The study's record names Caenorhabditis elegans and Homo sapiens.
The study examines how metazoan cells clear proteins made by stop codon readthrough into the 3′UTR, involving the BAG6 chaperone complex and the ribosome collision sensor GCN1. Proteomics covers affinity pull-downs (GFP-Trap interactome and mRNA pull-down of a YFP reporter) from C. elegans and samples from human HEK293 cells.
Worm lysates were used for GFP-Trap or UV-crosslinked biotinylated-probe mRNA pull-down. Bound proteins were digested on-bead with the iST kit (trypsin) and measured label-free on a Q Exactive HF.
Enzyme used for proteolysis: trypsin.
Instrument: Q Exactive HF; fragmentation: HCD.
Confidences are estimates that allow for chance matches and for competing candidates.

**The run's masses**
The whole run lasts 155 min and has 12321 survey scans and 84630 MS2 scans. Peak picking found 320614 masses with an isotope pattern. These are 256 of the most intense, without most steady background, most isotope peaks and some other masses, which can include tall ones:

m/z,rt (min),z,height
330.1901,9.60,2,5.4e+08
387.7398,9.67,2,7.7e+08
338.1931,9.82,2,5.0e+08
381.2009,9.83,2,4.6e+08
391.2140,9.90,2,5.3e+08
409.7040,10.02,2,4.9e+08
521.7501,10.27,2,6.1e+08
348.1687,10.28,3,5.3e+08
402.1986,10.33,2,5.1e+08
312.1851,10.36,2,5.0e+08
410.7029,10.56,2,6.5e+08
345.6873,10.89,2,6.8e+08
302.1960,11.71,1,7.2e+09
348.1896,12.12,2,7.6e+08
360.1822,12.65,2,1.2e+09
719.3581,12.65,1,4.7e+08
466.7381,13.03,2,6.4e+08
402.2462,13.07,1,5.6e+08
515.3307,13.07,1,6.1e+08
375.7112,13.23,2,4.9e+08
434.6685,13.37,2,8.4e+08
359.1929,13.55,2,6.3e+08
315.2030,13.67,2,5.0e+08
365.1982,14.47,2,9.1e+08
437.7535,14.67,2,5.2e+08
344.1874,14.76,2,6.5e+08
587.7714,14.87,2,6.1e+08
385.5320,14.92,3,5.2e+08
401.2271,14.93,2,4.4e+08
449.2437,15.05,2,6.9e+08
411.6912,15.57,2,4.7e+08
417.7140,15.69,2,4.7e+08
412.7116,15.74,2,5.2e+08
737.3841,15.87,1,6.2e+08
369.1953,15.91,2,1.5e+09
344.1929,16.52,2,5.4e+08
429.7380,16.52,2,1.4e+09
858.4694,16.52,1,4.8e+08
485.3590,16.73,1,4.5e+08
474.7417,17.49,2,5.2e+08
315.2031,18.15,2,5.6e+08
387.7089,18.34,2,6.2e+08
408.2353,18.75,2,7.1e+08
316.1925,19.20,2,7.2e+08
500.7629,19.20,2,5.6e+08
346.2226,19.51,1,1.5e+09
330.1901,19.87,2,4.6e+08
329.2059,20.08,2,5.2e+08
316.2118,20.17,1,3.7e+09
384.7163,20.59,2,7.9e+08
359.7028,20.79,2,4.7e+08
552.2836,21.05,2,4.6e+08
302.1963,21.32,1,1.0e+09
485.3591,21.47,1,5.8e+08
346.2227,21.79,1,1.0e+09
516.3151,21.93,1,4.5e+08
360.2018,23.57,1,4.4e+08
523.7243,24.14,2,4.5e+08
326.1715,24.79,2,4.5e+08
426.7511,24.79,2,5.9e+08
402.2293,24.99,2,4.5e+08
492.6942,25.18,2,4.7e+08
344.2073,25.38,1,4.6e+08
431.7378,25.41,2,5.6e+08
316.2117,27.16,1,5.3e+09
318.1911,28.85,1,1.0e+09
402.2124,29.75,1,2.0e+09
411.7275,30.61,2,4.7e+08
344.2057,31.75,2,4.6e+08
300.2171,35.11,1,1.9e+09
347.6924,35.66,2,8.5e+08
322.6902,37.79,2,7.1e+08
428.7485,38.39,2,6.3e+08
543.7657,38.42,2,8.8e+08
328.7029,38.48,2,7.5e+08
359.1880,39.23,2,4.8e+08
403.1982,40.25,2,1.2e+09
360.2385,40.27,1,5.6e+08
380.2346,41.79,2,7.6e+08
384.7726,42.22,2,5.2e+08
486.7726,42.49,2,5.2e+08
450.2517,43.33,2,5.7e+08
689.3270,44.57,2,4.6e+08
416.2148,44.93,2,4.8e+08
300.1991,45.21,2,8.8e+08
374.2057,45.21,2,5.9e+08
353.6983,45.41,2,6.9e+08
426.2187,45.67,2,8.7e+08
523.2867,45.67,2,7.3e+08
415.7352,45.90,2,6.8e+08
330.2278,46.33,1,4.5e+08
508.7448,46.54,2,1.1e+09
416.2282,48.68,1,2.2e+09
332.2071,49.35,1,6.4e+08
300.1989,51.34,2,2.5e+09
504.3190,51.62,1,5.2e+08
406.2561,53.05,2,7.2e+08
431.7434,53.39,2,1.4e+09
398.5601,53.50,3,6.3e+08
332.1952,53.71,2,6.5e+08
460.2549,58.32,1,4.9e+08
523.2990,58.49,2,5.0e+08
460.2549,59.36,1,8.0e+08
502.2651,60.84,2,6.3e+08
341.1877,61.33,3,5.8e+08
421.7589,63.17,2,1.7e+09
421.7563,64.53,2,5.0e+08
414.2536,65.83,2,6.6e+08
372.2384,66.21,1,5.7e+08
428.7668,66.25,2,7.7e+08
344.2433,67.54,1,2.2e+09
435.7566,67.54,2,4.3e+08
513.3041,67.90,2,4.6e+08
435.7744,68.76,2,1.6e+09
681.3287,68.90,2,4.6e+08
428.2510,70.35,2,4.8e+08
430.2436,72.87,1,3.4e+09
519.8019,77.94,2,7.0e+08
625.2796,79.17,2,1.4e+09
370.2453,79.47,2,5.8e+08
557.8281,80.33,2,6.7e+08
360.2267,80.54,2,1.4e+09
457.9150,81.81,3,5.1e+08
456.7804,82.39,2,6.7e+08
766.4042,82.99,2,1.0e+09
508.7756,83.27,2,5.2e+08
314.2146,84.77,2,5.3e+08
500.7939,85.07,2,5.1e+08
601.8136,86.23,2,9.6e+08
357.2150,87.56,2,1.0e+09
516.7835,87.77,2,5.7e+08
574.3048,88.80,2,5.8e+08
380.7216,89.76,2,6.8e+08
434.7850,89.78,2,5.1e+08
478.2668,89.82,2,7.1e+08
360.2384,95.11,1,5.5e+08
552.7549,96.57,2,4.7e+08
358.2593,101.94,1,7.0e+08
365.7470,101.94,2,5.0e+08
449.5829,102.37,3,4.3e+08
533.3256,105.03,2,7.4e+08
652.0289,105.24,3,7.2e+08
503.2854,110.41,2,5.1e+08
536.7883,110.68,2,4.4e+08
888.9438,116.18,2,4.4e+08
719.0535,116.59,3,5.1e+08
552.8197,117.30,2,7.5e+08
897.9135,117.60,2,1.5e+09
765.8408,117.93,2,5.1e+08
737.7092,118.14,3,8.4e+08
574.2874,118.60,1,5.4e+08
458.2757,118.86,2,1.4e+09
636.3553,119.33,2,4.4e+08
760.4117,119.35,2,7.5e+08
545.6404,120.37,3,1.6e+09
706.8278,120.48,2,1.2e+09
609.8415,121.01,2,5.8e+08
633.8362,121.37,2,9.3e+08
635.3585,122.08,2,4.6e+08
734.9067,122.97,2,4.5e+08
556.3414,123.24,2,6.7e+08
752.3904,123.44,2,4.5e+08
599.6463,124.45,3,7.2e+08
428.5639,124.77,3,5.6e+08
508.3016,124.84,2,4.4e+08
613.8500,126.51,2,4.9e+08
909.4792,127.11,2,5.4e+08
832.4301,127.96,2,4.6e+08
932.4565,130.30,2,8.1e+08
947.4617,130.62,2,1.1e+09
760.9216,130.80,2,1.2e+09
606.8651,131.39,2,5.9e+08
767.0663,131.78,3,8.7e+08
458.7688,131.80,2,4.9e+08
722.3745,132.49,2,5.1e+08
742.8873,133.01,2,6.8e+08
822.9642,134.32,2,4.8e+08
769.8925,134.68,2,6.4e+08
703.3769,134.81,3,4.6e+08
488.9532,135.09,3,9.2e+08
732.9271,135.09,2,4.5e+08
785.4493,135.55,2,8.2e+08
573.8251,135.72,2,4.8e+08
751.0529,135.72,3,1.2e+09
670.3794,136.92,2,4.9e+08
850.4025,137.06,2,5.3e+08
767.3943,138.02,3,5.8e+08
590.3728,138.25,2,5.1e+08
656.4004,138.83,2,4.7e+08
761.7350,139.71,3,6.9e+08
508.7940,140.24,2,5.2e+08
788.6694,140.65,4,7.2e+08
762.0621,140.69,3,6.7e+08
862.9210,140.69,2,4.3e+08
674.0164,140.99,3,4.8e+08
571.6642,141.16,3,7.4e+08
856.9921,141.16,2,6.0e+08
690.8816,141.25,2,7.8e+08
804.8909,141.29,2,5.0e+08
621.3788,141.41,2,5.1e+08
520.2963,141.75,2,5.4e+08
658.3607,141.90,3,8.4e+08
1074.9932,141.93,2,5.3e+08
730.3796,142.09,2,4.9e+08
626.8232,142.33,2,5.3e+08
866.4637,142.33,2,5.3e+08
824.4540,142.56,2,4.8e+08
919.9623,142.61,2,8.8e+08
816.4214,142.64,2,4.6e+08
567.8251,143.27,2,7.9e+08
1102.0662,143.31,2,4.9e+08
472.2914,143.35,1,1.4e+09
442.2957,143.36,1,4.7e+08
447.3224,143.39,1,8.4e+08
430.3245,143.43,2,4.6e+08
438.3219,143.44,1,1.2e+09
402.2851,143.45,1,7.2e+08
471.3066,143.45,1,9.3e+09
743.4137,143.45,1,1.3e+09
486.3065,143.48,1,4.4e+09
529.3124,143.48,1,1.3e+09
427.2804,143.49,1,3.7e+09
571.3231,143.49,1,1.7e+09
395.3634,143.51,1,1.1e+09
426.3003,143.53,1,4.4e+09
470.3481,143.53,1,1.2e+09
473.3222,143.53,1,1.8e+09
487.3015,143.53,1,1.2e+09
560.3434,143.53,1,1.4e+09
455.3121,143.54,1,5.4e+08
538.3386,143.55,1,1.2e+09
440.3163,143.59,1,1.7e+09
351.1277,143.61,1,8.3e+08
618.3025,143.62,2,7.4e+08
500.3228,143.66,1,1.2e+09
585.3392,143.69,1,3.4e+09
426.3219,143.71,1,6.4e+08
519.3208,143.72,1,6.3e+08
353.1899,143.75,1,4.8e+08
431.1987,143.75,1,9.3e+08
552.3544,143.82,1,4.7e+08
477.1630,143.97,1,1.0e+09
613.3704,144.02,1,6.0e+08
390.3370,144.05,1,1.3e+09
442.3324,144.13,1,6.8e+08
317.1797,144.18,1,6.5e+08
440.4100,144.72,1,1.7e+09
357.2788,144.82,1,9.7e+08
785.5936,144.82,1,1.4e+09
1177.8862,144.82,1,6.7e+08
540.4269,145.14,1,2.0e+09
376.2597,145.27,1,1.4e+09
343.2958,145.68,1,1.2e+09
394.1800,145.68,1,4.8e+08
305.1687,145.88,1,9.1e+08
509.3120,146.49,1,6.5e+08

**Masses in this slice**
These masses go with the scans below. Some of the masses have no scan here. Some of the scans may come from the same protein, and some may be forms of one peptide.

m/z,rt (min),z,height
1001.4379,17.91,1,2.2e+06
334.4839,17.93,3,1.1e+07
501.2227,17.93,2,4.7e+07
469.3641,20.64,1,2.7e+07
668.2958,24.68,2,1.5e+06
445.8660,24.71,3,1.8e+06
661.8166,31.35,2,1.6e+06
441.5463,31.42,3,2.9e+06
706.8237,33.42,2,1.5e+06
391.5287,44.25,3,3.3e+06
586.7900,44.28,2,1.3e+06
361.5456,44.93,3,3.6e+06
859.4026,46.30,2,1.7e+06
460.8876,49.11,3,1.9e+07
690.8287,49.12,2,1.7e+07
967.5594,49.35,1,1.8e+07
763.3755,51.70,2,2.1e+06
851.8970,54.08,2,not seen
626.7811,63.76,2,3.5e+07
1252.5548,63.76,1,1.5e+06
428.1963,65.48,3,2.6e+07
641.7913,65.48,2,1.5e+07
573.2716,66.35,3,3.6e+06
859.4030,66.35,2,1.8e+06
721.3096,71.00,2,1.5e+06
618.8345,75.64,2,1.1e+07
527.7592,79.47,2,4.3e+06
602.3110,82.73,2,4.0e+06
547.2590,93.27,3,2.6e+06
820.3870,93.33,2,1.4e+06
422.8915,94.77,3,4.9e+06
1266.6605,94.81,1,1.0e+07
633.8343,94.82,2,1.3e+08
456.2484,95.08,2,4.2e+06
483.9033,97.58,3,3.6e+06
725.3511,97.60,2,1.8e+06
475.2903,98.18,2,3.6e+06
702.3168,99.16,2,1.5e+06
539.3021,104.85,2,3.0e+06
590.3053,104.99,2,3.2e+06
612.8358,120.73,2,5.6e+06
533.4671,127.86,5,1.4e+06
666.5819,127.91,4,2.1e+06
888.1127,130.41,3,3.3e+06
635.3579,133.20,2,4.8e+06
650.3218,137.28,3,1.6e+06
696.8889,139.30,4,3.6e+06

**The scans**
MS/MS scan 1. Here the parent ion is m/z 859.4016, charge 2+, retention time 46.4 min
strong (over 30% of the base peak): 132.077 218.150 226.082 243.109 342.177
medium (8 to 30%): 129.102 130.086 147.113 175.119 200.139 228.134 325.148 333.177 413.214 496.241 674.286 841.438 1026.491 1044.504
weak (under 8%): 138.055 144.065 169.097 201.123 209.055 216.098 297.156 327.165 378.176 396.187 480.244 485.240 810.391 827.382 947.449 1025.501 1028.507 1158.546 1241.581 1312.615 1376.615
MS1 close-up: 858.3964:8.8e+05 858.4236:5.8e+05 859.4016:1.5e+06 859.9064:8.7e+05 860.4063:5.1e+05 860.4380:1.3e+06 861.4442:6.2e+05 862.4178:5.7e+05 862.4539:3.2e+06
Labelled peaks: y1-H2O (129.102), y1-NH3 (130.086), y1 (147.113), y2-H2O (200.139), y2-NH3 (201.123), int. NT (216.098), y2 (218.150), b2-NH3 (226.082), int. QV (228.134), b2 (243.109), b3-NH3 (325.148), y3 (333.177), b3 (342.177), b4-NH3 (396.187), b4 (413.214), y4 (480.244), b6 (674.286), y8 (947.449), y9-H2O (1026.491), y9 (1044.504), y10 (1158.546), y11-CH4SO (1241.581), y12 (1376.615)
Ranked matches:
1. NQVAM[Oxidation]NPH[Oxidation]NTVFDAK: 45%
2. NQVAM[Oxidation]NP[Oxidation]HNTVFDAK: 10%
The fragments leave the site open.

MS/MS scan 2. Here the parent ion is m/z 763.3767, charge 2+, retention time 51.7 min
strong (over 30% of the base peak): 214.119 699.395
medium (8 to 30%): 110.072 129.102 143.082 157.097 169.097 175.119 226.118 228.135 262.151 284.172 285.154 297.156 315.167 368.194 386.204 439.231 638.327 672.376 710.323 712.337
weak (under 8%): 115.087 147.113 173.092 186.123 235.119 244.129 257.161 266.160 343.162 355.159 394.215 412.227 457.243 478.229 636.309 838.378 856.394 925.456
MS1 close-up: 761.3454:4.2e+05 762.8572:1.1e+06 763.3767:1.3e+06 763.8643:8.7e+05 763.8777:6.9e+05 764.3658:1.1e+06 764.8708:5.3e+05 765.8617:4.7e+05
Labelled peaks: -
Ranked matches: no peptide assigned

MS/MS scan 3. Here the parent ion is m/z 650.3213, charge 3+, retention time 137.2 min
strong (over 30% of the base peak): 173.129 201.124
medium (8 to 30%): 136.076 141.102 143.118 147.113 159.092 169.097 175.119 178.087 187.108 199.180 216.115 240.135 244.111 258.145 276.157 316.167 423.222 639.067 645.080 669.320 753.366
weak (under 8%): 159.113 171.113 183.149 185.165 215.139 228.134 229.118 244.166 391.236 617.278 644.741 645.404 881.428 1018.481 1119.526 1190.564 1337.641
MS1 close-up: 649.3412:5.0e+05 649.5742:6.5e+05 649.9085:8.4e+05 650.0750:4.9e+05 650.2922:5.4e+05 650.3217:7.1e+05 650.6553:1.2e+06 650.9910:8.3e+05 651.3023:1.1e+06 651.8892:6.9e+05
Labelled peaks: int. PA-CO (141.102), y1 (147.113), imm. W (159.092), int. PA (169.097), a2 (173.129), b2 (201.124), int. TL (215.139), b3-H2O (240.135), b3 (258.145), y2 (276.157), int. PAF (316.167), y3 (423.222), y11^2 (669.320), y13^2 (753.366), y7 (881.428), y8 (1018.481), y9 (1119.526), y10 (1190.564), y11 (1337.641)
Ranked matches:
1. TVGWPAFATHDETLFEK: 99%

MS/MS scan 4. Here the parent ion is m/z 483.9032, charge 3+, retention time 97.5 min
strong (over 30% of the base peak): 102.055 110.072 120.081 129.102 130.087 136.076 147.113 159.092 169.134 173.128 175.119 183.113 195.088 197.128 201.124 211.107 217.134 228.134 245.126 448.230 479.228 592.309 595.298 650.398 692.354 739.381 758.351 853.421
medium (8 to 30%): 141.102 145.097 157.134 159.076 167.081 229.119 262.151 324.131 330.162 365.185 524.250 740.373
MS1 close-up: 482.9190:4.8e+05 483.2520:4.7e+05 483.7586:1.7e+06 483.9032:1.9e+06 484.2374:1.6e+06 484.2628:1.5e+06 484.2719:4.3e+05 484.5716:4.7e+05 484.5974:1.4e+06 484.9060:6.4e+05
Labelled peaks: imm. E (102.055), imm. H (110.072), imm. F (120.081), imm. Y (136.076), imm. W (159.092), a2 (173.128), y1 (175.119), b2-H2O (183.113), int. GH (195.088), b2 (201.124), y2-NH3 (245.126), y2 (262.151), int. GHE (324.131), y3 (448.230), int. YAPF (479.228), b5 (524.250), y4 (595.298), y5 (692.354), b7 (758.351)
Ranked matches:
1. SLGHEYAPFWSR: 99%

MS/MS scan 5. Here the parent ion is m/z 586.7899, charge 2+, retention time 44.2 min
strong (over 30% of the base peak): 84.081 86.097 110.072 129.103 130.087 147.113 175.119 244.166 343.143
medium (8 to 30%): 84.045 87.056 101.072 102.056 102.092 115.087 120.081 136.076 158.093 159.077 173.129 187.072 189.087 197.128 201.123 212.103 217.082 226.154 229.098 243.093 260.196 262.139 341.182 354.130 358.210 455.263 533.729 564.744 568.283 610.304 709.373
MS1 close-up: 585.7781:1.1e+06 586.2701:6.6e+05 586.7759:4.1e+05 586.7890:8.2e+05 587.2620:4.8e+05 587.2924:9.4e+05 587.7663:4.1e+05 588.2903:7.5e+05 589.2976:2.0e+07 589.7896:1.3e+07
Labelled peaks: imm. E-H2O (84.045), imm. K-NH3 (84.081), imm. L/I (86.097), imm. N (87.056), imm. E (102.056), imm. H (110.072), imm. F (120.081), y1-H2O (129.103), y1-NH3 (130.087), y1 (147.113), a2 (159.077), b2 (187.072), y2 (260.196)
Ranked matches:
1. GENADHFAALK: 90%

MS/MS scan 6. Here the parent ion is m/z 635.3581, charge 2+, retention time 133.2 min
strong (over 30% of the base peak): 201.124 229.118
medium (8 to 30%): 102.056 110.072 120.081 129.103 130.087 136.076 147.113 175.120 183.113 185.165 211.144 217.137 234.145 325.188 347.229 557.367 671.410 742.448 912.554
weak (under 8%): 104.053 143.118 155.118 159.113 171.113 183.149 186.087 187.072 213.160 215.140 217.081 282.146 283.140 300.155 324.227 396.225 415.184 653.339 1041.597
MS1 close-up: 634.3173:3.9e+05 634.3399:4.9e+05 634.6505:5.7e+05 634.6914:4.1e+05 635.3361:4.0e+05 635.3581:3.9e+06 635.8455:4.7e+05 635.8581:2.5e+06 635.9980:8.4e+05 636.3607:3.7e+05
Labelled peaks: imm. E (102.056), y1-H2O (129.103), y1-NH3 (130.087), int. GL-CO (143.118), y1 (147.113), int. GL (171.113), int. PI-CO (183.149), int. AN (186.087), int. EG (187.072), a2 (201.124), int. PI (211.144), b2 (229.118), y2 (234.145), int. LEG-H2O (282.146), int. ANP (283.140), int. LEG (300.155), int. PII (324.227), int. NPI (325.188), y3 (347.229), int. LANP (396.225), b4 (415.184), y5 (557.367), y6 (671.410), y7 (742.448), y9 (912.554), y10 (1041.597)
Ranked matches:
1. DLEGLANPIISK: 99%

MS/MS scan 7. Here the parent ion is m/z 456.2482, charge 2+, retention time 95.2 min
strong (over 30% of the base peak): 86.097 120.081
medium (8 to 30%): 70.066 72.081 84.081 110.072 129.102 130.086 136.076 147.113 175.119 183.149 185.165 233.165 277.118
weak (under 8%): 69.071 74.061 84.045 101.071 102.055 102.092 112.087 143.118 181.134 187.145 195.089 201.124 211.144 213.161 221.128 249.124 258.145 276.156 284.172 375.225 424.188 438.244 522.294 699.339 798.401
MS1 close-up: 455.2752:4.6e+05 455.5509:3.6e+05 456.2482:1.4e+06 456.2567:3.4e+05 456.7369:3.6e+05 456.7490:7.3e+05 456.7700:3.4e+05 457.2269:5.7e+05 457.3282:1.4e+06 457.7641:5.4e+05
Labelled peaks: imm. V (72.081), imm. E-H2O (84.045), imm. K-NH3 (84.081), imm. L/I (86.097), imm. E (102.055), imm. F (120.081), y1-H2O (129.102), y1-NH3 (130.086), y1 (147.113), a2 (233.165), int. FE-CO (249.124), y2-H2O (258.145), y2 (276.156), int. FE (277.118), y3 (375.225), int. FEF (424.188), y4 (522.294), y6 (798.401)
Ranked matches:
1. IFEFVEK: 99%

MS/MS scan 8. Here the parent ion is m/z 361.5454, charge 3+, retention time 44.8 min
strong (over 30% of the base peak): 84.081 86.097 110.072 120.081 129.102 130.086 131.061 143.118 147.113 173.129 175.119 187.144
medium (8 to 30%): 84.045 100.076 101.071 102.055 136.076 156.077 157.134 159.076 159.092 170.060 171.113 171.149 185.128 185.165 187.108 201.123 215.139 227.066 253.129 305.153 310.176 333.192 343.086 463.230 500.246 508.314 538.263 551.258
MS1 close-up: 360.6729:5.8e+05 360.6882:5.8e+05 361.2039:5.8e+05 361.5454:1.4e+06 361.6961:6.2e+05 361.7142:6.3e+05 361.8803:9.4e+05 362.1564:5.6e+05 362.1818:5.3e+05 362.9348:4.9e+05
Labelled peaks: imm. E-H2O (84.045), imm. K-NH3 (84.081), imm. L/I (86.097), imm. E (102.055), imm. H (110.072), y1-H2O (129.102), y1-NH3 (130.086), y1 (147.113), a2 (173.129), b2 (201.123), y4 (500.246)
Ranked matches:
1. TVVALVHSEK: 60%

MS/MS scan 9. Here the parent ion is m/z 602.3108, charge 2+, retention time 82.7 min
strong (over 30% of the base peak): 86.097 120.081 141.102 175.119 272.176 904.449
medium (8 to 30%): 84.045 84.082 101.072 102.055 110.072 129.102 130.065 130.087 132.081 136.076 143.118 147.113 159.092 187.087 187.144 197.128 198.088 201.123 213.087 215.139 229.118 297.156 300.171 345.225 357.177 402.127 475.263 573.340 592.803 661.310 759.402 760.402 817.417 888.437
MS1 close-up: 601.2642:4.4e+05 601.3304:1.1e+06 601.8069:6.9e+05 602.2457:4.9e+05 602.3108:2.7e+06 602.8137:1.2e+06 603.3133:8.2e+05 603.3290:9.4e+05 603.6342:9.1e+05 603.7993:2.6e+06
Labelled peaks: imm. L/I (86.097), imm. W (159.092), y1 (175.119), int. LD-CO (201.123), int. LD (229.118), a2 (272.176), b2 (300.171), y4 (475.263), y7 (760.402), y8 (817.417), y9 (904.449)
Ranked matches:
1. LWSGGLDNSVR: 99%

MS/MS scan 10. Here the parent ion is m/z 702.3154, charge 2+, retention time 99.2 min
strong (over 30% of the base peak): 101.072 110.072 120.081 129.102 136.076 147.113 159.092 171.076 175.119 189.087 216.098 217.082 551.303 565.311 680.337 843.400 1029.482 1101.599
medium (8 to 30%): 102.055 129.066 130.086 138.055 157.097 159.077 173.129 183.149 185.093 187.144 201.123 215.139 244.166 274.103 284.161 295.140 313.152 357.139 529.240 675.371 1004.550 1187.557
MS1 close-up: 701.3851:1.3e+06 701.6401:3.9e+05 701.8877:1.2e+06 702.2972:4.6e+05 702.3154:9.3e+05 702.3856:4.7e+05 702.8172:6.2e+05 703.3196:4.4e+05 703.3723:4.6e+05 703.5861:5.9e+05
Labelled peaks: imm. Y (136.076), int. GT (159.077), imm. W (159.092), y1 (175.119), a2 (189.087), b2 (217.082), b3 (274.103), b4-H2O (357.139), y4 (565.311), y5 (680.337), y6 (843.400), y7 (1029.482), y9 (1187.557)
Ranked matches:
1. TDGTWYDYNLR: 99%

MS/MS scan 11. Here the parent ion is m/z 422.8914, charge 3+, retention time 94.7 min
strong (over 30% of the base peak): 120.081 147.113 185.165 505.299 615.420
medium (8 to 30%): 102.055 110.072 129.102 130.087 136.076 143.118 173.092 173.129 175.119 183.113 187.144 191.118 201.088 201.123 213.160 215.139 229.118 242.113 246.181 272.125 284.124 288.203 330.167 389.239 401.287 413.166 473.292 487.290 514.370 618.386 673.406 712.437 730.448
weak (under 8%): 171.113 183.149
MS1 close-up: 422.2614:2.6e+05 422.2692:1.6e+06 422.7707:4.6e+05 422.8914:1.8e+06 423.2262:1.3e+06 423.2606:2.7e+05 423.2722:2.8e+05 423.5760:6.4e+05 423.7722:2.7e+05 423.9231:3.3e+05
Labelled peaks: a1 (102.055), imm. F (120.081), y1-H2O (129.102), y1-NH3 (130.087), y1 (147.113), y2 (246.181), int. AEA (272.125), b3-H2O (284.124), b4-H2O (413.166), y5-H2O (487.290), y5 (505.299), y6 (618.386)
Ranked matches:
1. ETAEAFLGTTVK: 90%

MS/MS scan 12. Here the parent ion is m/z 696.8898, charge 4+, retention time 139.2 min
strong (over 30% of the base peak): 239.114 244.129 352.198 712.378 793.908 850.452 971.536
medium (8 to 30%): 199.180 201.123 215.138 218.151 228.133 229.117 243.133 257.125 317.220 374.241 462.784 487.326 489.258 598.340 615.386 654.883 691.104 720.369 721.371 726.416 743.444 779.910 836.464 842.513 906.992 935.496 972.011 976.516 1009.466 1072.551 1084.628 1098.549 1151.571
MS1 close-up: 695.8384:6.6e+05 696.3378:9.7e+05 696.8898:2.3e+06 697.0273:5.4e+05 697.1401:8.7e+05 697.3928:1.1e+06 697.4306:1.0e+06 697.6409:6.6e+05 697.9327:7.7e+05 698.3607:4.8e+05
Labelled peaks: y2-NH3 (201.123), int. EL-CO (215.138), y2 (218.151), int. VQ (228.133), int. LD (229.117), b2 (239.114), int. EL (243.133), int. QQ (257.125), y3 (317.220), b3 (352.198), y4 (374.241), y5 (487.326), b4 (489.258), y6 (615.386), b12^2 (712.378), y7-NH3 (726.416), y7 (743.444), b13^2 (793.908), y8 (842.513), b14^2 (850.452), b15^2 (906.992)
Ranked matches:
1. THIHPIRPNELDYILEVQQIGVAK selected as M+1: 99%

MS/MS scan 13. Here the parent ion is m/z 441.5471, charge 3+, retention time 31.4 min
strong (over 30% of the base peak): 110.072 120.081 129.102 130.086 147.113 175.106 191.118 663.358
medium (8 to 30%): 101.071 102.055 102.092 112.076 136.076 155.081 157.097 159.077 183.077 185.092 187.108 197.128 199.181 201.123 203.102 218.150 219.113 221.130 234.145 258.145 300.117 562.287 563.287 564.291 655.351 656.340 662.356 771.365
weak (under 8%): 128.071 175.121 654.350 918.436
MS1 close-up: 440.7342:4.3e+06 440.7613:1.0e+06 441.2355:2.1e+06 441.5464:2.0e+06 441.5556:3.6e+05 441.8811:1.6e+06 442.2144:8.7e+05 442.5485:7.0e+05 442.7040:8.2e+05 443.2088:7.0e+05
Labelled peaks: imm. E (102.055), imm. H (110.072), imm. F (120.081), y1-H2O (129.102), y1-NH3 (130.086), y1 (147.113), a2 (175.106), b2-H2O (185.092), int. VS (187.108), b2 (203.102), y2 (234.145), y6 (656.340), y7 (771.365), y8 (918.436)
Ranked matches:
1. TTTTFDGEHVSK: 99%

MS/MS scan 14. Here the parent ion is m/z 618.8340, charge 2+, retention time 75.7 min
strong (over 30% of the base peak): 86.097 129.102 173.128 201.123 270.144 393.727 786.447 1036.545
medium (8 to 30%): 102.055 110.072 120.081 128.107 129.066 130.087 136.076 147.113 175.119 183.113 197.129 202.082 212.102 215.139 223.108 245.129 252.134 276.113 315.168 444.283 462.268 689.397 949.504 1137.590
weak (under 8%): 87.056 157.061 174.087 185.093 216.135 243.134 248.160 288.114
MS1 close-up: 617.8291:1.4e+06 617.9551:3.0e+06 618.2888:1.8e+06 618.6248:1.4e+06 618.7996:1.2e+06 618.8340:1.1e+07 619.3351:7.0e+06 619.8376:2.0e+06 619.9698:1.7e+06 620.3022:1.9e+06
Labelled peaks: imm. L/I (86.097), imm. N (87.056), imm. Y (136.076), a2 (173.128), y1 (175.119), b2-H2O (183.113), b2 (201.123), int. PN (212.102), b3-H2O (270.144), int. NLS (315.168), y7^2 (393.727), y4 (462.268), y6 (689.397), y7 (786.447), y8 (949.504), y9 (1036.545), y10 (1137.590)
Ranked matches:
1. VTSYPNLSTVR: 99%

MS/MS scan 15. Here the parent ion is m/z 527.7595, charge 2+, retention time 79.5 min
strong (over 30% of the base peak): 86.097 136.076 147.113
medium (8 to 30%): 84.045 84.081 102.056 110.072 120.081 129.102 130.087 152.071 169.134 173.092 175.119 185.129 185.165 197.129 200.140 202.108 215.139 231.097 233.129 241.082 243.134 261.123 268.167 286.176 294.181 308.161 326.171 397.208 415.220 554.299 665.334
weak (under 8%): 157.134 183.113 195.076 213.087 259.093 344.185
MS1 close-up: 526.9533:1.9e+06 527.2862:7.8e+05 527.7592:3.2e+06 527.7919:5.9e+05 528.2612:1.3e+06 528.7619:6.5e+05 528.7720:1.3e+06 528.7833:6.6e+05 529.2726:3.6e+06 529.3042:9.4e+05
Labelled peaks: imm. E-H2O (84.045), imm. K-NH3 (84.081), imm. L/I (86.097), a1 (102.056), imm. F (120.081), y1-H2O (129.102), y1-NH3 (130.087), imm. Y (136.076), y1 (147.113), int. EI-CO (215.139), a2 (231.097), int. PY-CO (233.129), b2-H2O (241.082), int. EI (243.134), b2 (259.093), int. PY (261.123), y2 (294.181), a3 (344.185), y4 (554.299), y5-H2O (665.334)
Ranked matches:
1. EEIEPYFK: 98%

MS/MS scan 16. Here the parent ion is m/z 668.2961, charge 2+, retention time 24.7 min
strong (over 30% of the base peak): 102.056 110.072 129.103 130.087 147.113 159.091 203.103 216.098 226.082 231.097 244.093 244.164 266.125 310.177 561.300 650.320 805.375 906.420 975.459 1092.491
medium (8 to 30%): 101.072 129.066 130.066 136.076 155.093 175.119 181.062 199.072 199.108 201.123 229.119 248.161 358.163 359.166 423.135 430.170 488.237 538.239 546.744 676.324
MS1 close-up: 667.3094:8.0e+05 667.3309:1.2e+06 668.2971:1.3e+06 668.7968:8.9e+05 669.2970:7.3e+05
Labelled peaks: imm. E (102.056), y1-H2O (129.103), y1-NH3 (130.087), y1 (147.113), imm. W (159.091), int. TE-CO (203.103), a2 (216.098), b2-H2O (226.082), int. TE (231.097), b2 (244.093), b3 (430.170), y8-NH3^2 (538.239), y8^2 (546.744), y4 (561.300), y5 (676.324), y6 (805.375), y7 (906.420), y8 (1092.491)
Ranked matches:
1. NEWTEDEREK: 99%

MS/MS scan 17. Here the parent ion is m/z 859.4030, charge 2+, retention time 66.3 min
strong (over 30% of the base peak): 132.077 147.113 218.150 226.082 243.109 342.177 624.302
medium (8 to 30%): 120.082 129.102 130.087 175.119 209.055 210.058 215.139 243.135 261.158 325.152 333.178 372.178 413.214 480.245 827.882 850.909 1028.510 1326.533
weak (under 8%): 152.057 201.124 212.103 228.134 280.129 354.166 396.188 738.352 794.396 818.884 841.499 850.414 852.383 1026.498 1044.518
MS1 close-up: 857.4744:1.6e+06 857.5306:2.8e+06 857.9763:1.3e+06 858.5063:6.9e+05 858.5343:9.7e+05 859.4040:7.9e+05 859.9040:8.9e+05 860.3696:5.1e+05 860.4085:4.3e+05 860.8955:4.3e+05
Labelled peaks: imm. F (120.082), y1-H2O (129.102), y1-NH3 (130.087), y1 (147.113), y2-NH3 (201.124), int. NP (212.103), y2 (218.150), b2-NH3 (226.082), int. QV (228.134), b2 (243.109), b3-NH3 (325.152), y3 (333.178), b3 (342.177), b4-NH3 (396.188), b4 (413.214), y4 (480.245), y13^2 (738.352), y9 (1028.510)
Ranked matches:
1. NQVAM[Dioxidation]NPHNTVFDAK: 90%

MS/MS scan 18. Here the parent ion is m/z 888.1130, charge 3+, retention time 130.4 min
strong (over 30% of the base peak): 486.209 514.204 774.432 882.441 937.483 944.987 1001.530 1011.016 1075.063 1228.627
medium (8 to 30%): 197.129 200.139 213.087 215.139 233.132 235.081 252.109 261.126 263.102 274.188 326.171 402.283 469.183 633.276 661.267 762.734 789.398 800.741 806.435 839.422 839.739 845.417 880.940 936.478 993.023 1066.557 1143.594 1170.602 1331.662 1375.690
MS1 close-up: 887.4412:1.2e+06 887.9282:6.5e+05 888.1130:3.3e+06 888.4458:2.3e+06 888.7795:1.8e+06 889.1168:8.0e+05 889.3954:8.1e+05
Labelled peaks: int. NH (252.109), b2 (263.102), y3 (402.283), a4 (486.209), b4 (514.204), a5 (633.276), b5 (661.267), y18^3 (762.734), y6 (774.432), y19^3 (800.741), y13^2 (806.435), precursor-NH3^3 (882.441), y15-NH3^2 (936.478), y15^2 (944.987), y16-NH3^2 (993.023), y16^2 (1001.530), y17-NH3^2 (1066.557), y17^2 (1075.063), y18^2 (1143.594), y10 (1228.627), precursor^2 (1331.662)
Ranked matches:
1. FDNHFINYLNRPEIDGWEVRK: 90%

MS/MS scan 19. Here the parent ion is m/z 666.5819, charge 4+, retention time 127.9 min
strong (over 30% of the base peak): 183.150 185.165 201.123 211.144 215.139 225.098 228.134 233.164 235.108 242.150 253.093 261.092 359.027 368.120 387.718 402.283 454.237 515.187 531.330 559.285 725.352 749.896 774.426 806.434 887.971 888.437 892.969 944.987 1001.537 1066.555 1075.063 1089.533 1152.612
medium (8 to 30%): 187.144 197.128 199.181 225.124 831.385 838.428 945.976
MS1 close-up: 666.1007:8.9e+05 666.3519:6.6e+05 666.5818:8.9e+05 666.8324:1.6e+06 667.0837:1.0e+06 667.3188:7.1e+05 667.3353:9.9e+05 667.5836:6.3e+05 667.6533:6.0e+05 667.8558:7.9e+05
Compared with scan 18, this peptide measures about 0.98 Da heavier. Recurring here: scan 18's y3, y6, y13^2, y15^2, y16^2 and y17^2. Moved by the same mass: that scan's b4 to 515.187.
Labelled peaks: a2 (235.108), int. DN[Deamidated]H (368.120), y6^2 (387.718), y3 (402.283), b4 (515.187), y4 (531.330), y12^2 (749.896), y6 (774.426), y13^2 (806.434), b13^2 (831.385), y14^2 (887.971), precursor^3 (888.437), y15^2 (944.987), y16^2 (1001.537), y17-NH3^2 (1066.555), y17^2 (1075.063)
Ranked matches:
1. FDN[Deamidated]HFINYLNRPEIDGWEVRK: 95%

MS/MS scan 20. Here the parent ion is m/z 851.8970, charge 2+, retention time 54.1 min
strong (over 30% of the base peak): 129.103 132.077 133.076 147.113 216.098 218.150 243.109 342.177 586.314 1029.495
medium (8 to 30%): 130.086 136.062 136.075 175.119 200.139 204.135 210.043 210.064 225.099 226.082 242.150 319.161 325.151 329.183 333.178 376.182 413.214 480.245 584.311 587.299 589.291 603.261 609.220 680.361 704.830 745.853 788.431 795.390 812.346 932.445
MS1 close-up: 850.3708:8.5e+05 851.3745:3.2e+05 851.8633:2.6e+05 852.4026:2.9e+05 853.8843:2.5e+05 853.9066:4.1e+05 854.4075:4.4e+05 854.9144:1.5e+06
Compared with scan 17, this peptide measures about 15.01 Da lighter. Recurring here: scan 17's b2, b3, b4, y1, y2, y3 and y4.
Labelled peaks: y1-H2O (129.103), y1-NH3 (130.086), y1 (147.113), y2-H2O (200.139), y2 (218.150), b2-H2O (225.099), b2-NH3 (226.082), b2 (243.109), b3-NH3 (325.151), y3 (333.178), b3 (342.177), b4 (413.214), y4 (480.245), y6 (680.361), y7 (795.390), y8 (932.445), y9 (1029.495)
Ranked matches:
1. NQVAM[Oxidation]NPHN[Deamidated]TVFDAK: 98%

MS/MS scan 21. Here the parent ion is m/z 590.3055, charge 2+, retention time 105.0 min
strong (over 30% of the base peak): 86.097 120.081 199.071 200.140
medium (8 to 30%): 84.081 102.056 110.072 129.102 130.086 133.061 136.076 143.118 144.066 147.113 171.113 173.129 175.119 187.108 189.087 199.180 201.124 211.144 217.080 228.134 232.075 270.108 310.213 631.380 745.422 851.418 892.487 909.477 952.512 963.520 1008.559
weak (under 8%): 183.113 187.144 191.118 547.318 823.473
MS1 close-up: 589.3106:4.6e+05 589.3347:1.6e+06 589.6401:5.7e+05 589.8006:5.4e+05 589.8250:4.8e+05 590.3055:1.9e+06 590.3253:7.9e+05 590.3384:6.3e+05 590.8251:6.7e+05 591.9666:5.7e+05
Labelled peaks: imm. L/I (86.097), imm. E (102.056), imm. F (120.081), y1 (175.119), a2 (189.087), b2-H2O (199.071), b2 (217.080), b3-H2O (270.108), y5 (631.380), y6 (745.422), y7 (892.487), y8 (963.520)
Ranked matches:
1. DTAFNTELLR: 99%

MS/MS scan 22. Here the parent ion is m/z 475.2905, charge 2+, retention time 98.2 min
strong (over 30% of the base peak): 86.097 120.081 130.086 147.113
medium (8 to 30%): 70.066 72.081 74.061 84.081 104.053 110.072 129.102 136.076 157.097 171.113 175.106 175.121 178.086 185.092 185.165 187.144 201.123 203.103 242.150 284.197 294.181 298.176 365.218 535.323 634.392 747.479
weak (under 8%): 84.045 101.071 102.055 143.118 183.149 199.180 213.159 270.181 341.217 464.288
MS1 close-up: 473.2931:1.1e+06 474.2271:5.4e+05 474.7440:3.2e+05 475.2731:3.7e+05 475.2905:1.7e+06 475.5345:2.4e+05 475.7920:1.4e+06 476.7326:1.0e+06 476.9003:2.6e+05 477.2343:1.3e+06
Labelled peaks: imm. V (72.081), a1 (74.061), imm. K-NH3 (84.081), imm. L/I (86.097), imm. F (120.081), y1-H2O (129.102), y1-NH3 (130.086), int. VA-CO (143.118), y1 (147.113), int. VA (171.113), a2 (175.106), b2-H2O (185.092), int. IV-CO (185.165), b2 (203.103), int. IV (213.159), int. AVA (242.150), int. VAV (270.181), int. IVA (284.197), y2 (294.181), b3-H2O (298.176), int. VAVA (341.217), y3 (365.218), y4 (464.288), y5 (535.323), y6 (634.392), y7 (747.479)
Ranked matches:
1. TTIVAVAFK: 99%

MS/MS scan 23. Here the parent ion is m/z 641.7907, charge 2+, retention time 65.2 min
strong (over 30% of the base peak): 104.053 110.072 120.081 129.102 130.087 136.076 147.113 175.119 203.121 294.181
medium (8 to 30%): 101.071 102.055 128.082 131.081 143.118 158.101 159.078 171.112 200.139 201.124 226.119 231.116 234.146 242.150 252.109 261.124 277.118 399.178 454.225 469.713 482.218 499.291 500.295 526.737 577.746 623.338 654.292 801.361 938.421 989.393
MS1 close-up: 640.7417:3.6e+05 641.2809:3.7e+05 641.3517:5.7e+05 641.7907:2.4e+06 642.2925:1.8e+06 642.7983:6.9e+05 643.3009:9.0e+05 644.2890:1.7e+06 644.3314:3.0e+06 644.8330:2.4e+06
Labelled peaks: imm. E (102.055), imm. M (104.053), imm. H (110.072), imm. F (120.081), y1-H2O (129.102), y1-NH3 (130.087), y1 (147.113), a2 (203.121), b2 (231.116), int. NH (252.109), int. EF (277.118), y2 (294.181), int. NHF (399.178), a4 (454.225), y7^2 (469.713), b4 (482.218), y8^2 (526.737), y5 (654.292), y6 (801.361), y7 (938.421), b8 (989.393)
Ranked matches:
1. MVNHFC[Carbamidomethyl]AEFK: 99%

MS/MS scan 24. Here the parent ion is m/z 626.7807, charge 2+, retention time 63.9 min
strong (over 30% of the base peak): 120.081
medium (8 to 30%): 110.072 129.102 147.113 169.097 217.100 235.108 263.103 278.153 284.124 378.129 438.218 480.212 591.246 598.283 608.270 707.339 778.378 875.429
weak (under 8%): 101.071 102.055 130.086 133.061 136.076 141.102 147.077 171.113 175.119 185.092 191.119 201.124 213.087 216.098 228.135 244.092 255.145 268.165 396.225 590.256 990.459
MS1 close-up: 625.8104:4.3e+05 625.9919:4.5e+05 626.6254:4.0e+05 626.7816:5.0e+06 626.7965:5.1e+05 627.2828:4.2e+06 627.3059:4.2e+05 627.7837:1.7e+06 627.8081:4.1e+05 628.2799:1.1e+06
Labelled peaks: imm. Q (101.071), imm. F (120.081), y1-H2O (129.102), y1-NH3 (130.086), int. PA-CO (141.102), y1 (147.113), int. PA (169.097), int. AV (171.113), int. DP-CO (185.092), int. DP (213.087), int. QS (216.098), int. VQ (228.135), a2 (235.108), b2 (263.103), int. PAV (268.165), y2 (278.153), int. DPA (284.124), b3 (378.129), int. PAVQ (396.225), y8^2 (438.218), y4 (480.212), y5-H2O (590.256), y5-NH3 (591.246), int. PAVQSD (598.283), y5 (608.270), y6 (707.339), y7 (778.378), y8 (875.429), y9 (990.459)
Ranked matches:
1. FDDPAVQSDMK: 99%

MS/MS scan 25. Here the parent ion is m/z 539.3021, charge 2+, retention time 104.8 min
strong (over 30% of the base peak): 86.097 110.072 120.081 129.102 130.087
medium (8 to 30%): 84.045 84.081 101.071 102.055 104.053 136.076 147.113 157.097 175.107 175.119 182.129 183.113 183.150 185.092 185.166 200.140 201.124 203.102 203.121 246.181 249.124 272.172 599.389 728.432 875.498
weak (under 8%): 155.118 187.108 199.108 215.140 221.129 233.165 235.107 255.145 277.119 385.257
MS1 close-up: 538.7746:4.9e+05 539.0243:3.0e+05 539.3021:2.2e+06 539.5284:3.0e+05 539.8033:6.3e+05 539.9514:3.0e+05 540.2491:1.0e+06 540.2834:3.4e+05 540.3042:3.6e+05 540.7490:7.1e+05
Labelled peaks: imm. E-H2O (84.045), imm. L/I (86.097), imm. E (102.055), imm. F (120.081), a2 (175.107), y1 (175.119), b2-H2O (185.092), b2 (203.102), int. TI (215.140), int. TF-CO (221.129), int. TF (249.124), y2-NH3 (255.145), y2 (272.172), int. FE (277.119), y3 (385.257), y5 (599.389), y6 (728.432), y7 (875.498)
Ranked matches:
1. TTFETILPR: 99%

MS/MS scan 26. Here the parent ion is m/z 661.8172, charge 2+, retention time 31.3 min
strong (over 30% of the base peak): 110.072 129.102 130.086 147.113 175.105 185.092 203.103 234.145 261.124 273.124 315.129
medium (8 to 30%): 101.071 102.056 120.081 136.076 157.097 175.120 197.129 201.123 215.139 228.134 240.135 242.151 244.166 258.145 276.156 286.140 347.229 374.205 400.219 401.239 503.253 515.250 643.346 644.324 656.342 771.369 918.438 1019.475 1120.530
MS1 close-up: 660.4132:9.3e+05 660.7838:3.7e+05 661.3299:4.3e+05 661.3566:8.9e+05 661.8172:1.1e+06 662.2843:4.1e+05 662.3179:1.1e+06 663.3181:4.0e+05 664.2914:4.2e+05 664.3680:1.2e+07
The same neutral mass as scan 13, at another charge and at about the same time. The peaks in common include that scan's b2, y1, y2, y6, y7 and y8.
Labelled peaks: imm. E (102.056), imm. H (110.072), imm. F (120.081), y1-H2O (129.102), y1-NH3 (130.086), y1 (147.113), a2 (175.105), b2-H2O (185.092), b2 (203.103), y2 (234.145), a3 (276.156), b3-H2O (286.140), y6 (656.342), y7 (771.369), y8 (918.438), y9 (1019.475), y10 (1120.530)
Ranked matches:
1. TTTTFDGEHVSK: 99%

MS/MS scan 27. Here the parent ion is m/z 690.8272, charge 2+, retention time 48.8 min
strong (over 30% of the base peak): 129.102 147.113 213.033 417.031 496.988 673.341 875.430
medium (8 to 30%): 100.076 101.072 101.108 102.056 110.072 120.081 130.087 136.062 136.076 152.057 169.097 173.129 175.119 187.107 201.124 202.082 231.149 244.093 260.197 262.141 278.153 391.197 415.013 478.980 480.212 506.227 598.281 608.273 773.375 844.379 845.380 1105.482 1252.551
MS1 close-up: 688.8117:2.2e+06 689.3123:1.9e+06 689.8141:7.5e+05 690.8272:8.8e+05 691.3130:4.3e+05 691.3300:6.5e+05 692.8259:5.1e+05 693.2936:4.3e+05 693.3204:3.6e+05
Relative to scan 24, the neutral mass is about 128.09 Da heavier. Shared peaks include scan 24's y1, y2, y4, y5 and y8. Moved by the same mass: that scan's b2 to 391.197 (b3 here), b3 to 506.227 (b4 here).
Labelled peaks: imm. Q (101.072), a1 (101.108), imm. F (120.081), y1-H2O (129.102), y1-NH3 (130.087), y1 (147.113), y2 (278.153), b3 (391.197), y4 (480.212), b4 (506.227), int. PAVQSD (598.281), y5 (608.273), y8 (875.430), y10 (1105.482), y11 (1252.551)
Ranked matches:
1. KFDDPAVQSDMK: 99%

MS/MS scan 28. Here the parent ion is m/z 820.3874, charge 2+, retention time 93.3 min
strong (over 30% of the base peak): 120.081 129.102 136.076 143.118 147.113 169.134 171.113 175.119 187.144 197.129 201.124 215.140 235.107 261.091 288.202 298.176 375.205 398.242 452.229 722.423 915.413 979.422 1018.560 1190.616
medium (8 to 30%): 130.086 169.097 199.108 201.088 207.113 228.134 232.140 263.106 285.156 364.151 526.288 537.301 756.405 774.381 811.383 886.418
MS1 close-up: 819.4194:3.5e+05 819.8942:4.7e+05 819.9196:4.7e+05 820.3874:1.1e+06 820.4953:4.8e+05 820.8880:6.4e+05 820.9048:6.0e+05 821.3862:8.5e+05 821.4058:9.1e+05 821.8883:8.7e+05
Labelled peaks: imm. Y (136.076), y1 (175.119), a2 (207.113), b2 (235.107), y2 (288.202), b3 (364.151), precursor-H2O^2 (811.383), y8-CH4SO (915.413), y8 (979.422)
Ranked matches:
1. YAEALIGEQDM[Oxidation]DLR: 90%

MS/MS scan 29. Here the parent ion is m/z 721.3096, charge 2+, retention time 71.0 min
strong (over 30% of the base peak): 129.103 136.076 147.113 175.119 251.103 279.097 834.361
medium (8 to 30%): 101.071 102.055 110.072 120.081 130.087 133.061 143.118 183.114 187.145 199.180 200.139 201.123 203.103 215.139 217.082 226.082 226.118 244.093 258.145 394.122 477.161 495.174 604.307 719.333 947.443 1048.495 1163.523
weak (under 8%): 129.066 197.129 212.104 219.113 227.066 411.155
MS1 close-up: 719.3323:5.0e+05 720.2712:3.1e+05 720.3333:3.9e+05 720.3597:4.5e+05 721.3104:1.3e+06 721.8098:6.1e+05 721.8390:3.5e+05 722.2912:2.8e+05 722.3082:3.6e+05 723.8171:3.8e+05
Labelled peaks: imm. Y (136.076), y1 (175.119), int. TL-CO (187.145), int. TL-H2O (197.129), int. TL (215.139), int. DT (217.082), a2 (251.103), b2 (279.097), b3 (394.122), b4-H2O (477.161), b4 (495.174), y5 (604.307), y6 (719.333), y7 (834.361), y8 (947.443), y9 (1048.495), y10 (1163.523)
Ranked matches:
1. DYDTLDDSNIDR: 99%

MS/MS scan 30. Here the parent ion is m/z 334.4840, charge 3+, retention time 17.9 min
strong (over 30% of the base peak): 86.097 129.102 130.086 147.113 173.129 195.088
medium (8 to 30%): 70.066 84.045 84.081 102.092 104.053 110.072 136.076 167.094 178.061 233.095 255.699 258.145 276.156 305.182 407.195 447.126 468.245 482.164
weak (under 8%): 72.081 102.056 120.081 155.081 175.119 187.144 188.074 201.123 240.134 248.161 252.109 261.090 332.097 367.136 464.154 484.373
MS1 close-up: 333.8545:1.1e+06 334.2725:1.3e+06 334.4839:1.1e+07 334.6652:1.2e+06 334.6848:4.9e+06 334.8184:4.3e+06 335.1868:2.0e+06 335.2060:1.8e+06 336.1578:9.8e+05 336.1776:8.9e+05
Labelled peaks: imm. E-H2O (84.045), imm. K-NH3 (84.081), imm. L/I (86.097), imm. E (102.056), imm. M (104.053), imm. H (110.072), y1-H2O (129.102), y1-NH3 (130.086), y1 (147.113), a2 (167.094), b2 (195.088), int. ME-CO (233.095), b3 (252.109), y2-H2O (258.145), int. ME (261.090), y2 (276.156), b4 (367.136), y3 (407.195), b5-H2O (464.154), b5 (482.164)
Ranked matches:
1. GHGDDIMEK: 99%

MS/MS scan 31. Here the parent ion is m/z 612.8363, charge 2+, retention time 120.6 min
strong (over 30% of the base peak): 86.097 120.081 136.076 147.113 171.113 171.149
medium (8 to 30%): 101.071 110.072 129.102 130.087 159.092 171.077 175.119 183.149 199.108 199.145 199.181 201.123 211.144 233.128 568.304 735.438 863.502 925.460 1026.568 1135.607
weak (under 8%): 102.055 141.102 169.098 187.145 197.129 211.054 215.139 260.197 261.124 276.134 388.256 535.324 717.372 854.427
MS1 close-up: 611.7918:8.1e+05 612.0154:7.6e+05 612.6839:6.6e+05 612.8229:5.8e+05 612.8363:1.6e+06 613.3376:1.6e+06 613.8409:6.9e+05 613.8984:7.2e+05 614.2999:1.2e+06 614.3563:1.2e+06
Labelled peaks: imm. L/I (86.097), imm. Q (101.071), imm. F (120.081), y1-H2O (129.102), y1-NH3 (130.087), imm. Y (136.076), y1 (147.113), a2 (171.113), b2 (199.108), int. SL (201.123), int. PY-CO (233.128), y2 (260.197), int. PY (261.124), int. FQ (276.134), y3 (388.256), y4 (535.324), y6 (735.438), y8 (863.502), y9 (1026.568)
Ranked matches:
1. TPYGASLFQLK: 99%

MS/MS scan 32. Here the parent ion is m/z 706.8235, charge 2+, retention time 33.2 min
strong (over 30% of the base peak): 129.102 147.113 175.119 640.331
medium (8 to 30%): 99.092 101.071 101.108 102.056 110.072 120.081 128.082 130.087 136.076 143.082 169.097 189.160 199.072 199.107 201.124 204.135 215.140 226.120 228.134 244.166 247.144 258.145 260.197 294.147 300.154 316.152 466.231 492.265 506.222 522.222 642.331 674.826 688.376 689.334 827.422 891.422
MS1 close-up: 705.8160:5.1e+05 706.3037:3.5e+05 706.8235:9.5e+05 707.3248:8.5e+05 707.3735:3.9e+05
Labelled peaks: -
Ranked matches: no confident match

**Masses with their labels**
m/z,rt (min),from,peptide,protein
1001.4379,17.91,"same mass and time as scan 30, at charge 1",GHGDDIMEK,cox-5A
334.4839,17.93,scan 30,GHGDDIMEK,cox-5A
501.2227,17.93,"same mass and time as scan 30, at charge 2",GHGDDIMEK,cox-5A
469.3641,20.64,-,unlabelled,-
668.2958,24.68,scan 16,NEWTEDEREK,aph-2
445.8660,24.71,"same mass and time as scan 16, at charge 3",NEWTEDEREK,aph-2
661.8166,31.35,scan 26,TTTTFDGEHVSK,Transmembrane protein (Q9GYM4)
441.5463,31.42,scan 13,TTTTFDGEHVSK,Transmembrane protein (Q9GYM4)
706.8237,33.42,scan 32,unlabelled,-
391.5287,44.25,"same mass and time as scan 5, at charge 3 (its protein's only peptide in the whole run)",GENADHFAALK,sec-5 (rests on one peptide)
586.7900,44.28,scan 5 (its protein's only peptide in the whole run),GENADHFAALK,sec-5 (rests on one peptide)
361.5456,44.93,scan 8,TVVALVHSEK (uncertain),"tag-296, if the peptide is right"
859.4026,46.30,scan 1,NQVAM[Oxidation]NPH[Oxidation]NTVFDAK (only a guess),"hsp-1, if the peptide is right"
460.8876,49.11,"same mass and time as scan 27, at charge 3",KFDDPAVQSDMK,hsp-1
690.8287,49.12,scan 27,KFDDPAVQSDMK,hsp-1
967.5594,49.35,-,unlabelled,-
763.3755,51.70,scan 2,unlabelled,-
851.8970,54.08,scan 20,NQVAM[Oxidation]NPHN[Deamidated]TVFDAK,hsp-1
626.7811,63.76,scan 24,FDDPAVQSDMK,hsp-1
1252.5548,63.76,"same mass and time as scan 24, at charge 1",FDDPAVQSDMK,hsp-1
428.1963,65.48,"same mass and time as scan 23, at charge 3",MVNHFC[Carbamidomethyl]AEFK,hsp-1
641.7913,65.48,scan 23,MVNHFC[Carbamidomethyl]AEFK,hsp-1
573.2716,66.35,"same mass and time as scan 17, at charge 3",NQVAM[Dioxidation]NPHNTVFDAK,hsp-1
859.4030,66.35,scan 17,NQVAM[Dioxidation]NPHNTVFDAK,hsp-1
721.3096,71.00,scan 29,DYDTLDDSNIDR,tag-18
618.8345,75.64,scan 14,VTSYPNLSTVR,tag-18
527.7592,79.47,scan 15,EEIEPYFK,ecps-1
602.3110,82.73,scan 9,LWSGGLDNSVR,unc-37
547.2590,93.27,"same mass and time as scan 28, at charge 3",YAEALIGEQDM[Oxidation]DLR,ecps-1
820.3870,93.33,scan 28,YAEALIGEQDM[Oxidation]DLR,ecps-1
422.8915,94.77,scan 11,ETAEAFLGTTVK,hsp-1
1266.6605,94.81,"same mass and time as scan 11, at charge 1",ETAEAFLGTTVK,hsp-1
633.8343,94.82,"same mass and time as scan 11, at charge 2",ETAEAFLGTTVK,hsp-1
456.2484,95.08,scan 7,IFEFVEK,tag-296
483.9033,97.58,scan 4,SLGHEYAPFWSR,tag-18
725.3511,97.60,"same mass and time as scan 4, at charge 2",SLGHEYAPFWSR,tag-18
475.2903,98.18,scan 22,TTIVAVAFK,pbs-2
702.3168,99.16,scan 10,TDGTWYDYNLR,tre-3
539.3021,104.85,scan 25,TTFETILPR,Phosphorylase b kinase regulatory subunit (H2L0I6)
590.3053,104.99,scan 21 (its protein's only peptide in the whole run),DTAFNTELLR,exl-1 (rests on one peptide)
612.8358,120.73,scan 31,TPYGASLFQLK,unc-37
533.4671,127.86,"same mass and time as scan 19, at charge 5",FDN[Deamidated]HFINYLNRPEIDGWEVRK,cox-5A
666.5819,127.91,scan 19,FDN[Deamidated]HFINYLNRPEIDGWEVRK,cox-5A
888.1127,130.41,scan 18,FDNHFINYLNRPEIDGWEVRK,cox-5A
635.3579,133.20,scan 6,DLEGLANPIISK,hsp-1
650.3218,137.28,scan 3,TVGWPAFATHDETLFEK,Phosphorylase b kinase regulatory subunit (H2L0I6)
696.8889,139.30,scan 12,THIHPIRPNELDYILEVQQIGVAK selected as M+1,aph-2

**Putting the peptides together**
- Scans 3 and 25: 2 peptides of Phosphorylase b kinase regulatory subunit (CELE_Y67D8A.2, H2L0I6). These scans cover residues 280-288 and 302-318 of its 1238 residues.
- Scans 4, 14 and 29: 3 peptides of Uncharacterized protein (tag-18, Q22508). These scans cover residues 33-43, 58-69 and 97-108 of its 201 residues.
- Scans 6, 11, 17, 20, 23, 24 and 27: 6 peptides of Heat shock protein hsp-1 (hsp-1, P09446). These scans cover residues 57-71, 77-88, 130-141, 238-247 and 599-610 of its 640 residues. Scan 1 may belong here too.
- Scans 9 and 31: 2 peptides of Transcription factor unc-37 (unc-37, O02482). These scans cover residues 473-483 and 569-579 of its 612 residues.
- Scans 12 and 16: 2 peptides of Nicastrin (aph-2, Q23316). These scans cover residues 370-393 and 480-489 of its 723 residues.
- Scans 15 and 28: 2 peptides of Proteasome component Ecm29 N-terminal domain-containing protein (ecps-1, Q18983). These scans cover residues 493-506 and 1087-1094 of its 1810 residues.
- Scans 18, 19 and 30: 2 peptides of Cytochrome c oxidase subunit 5A, mitochondrial (cox-5A, P55954). These scans cover residues 30-38 and 44-64 of its 174 residues.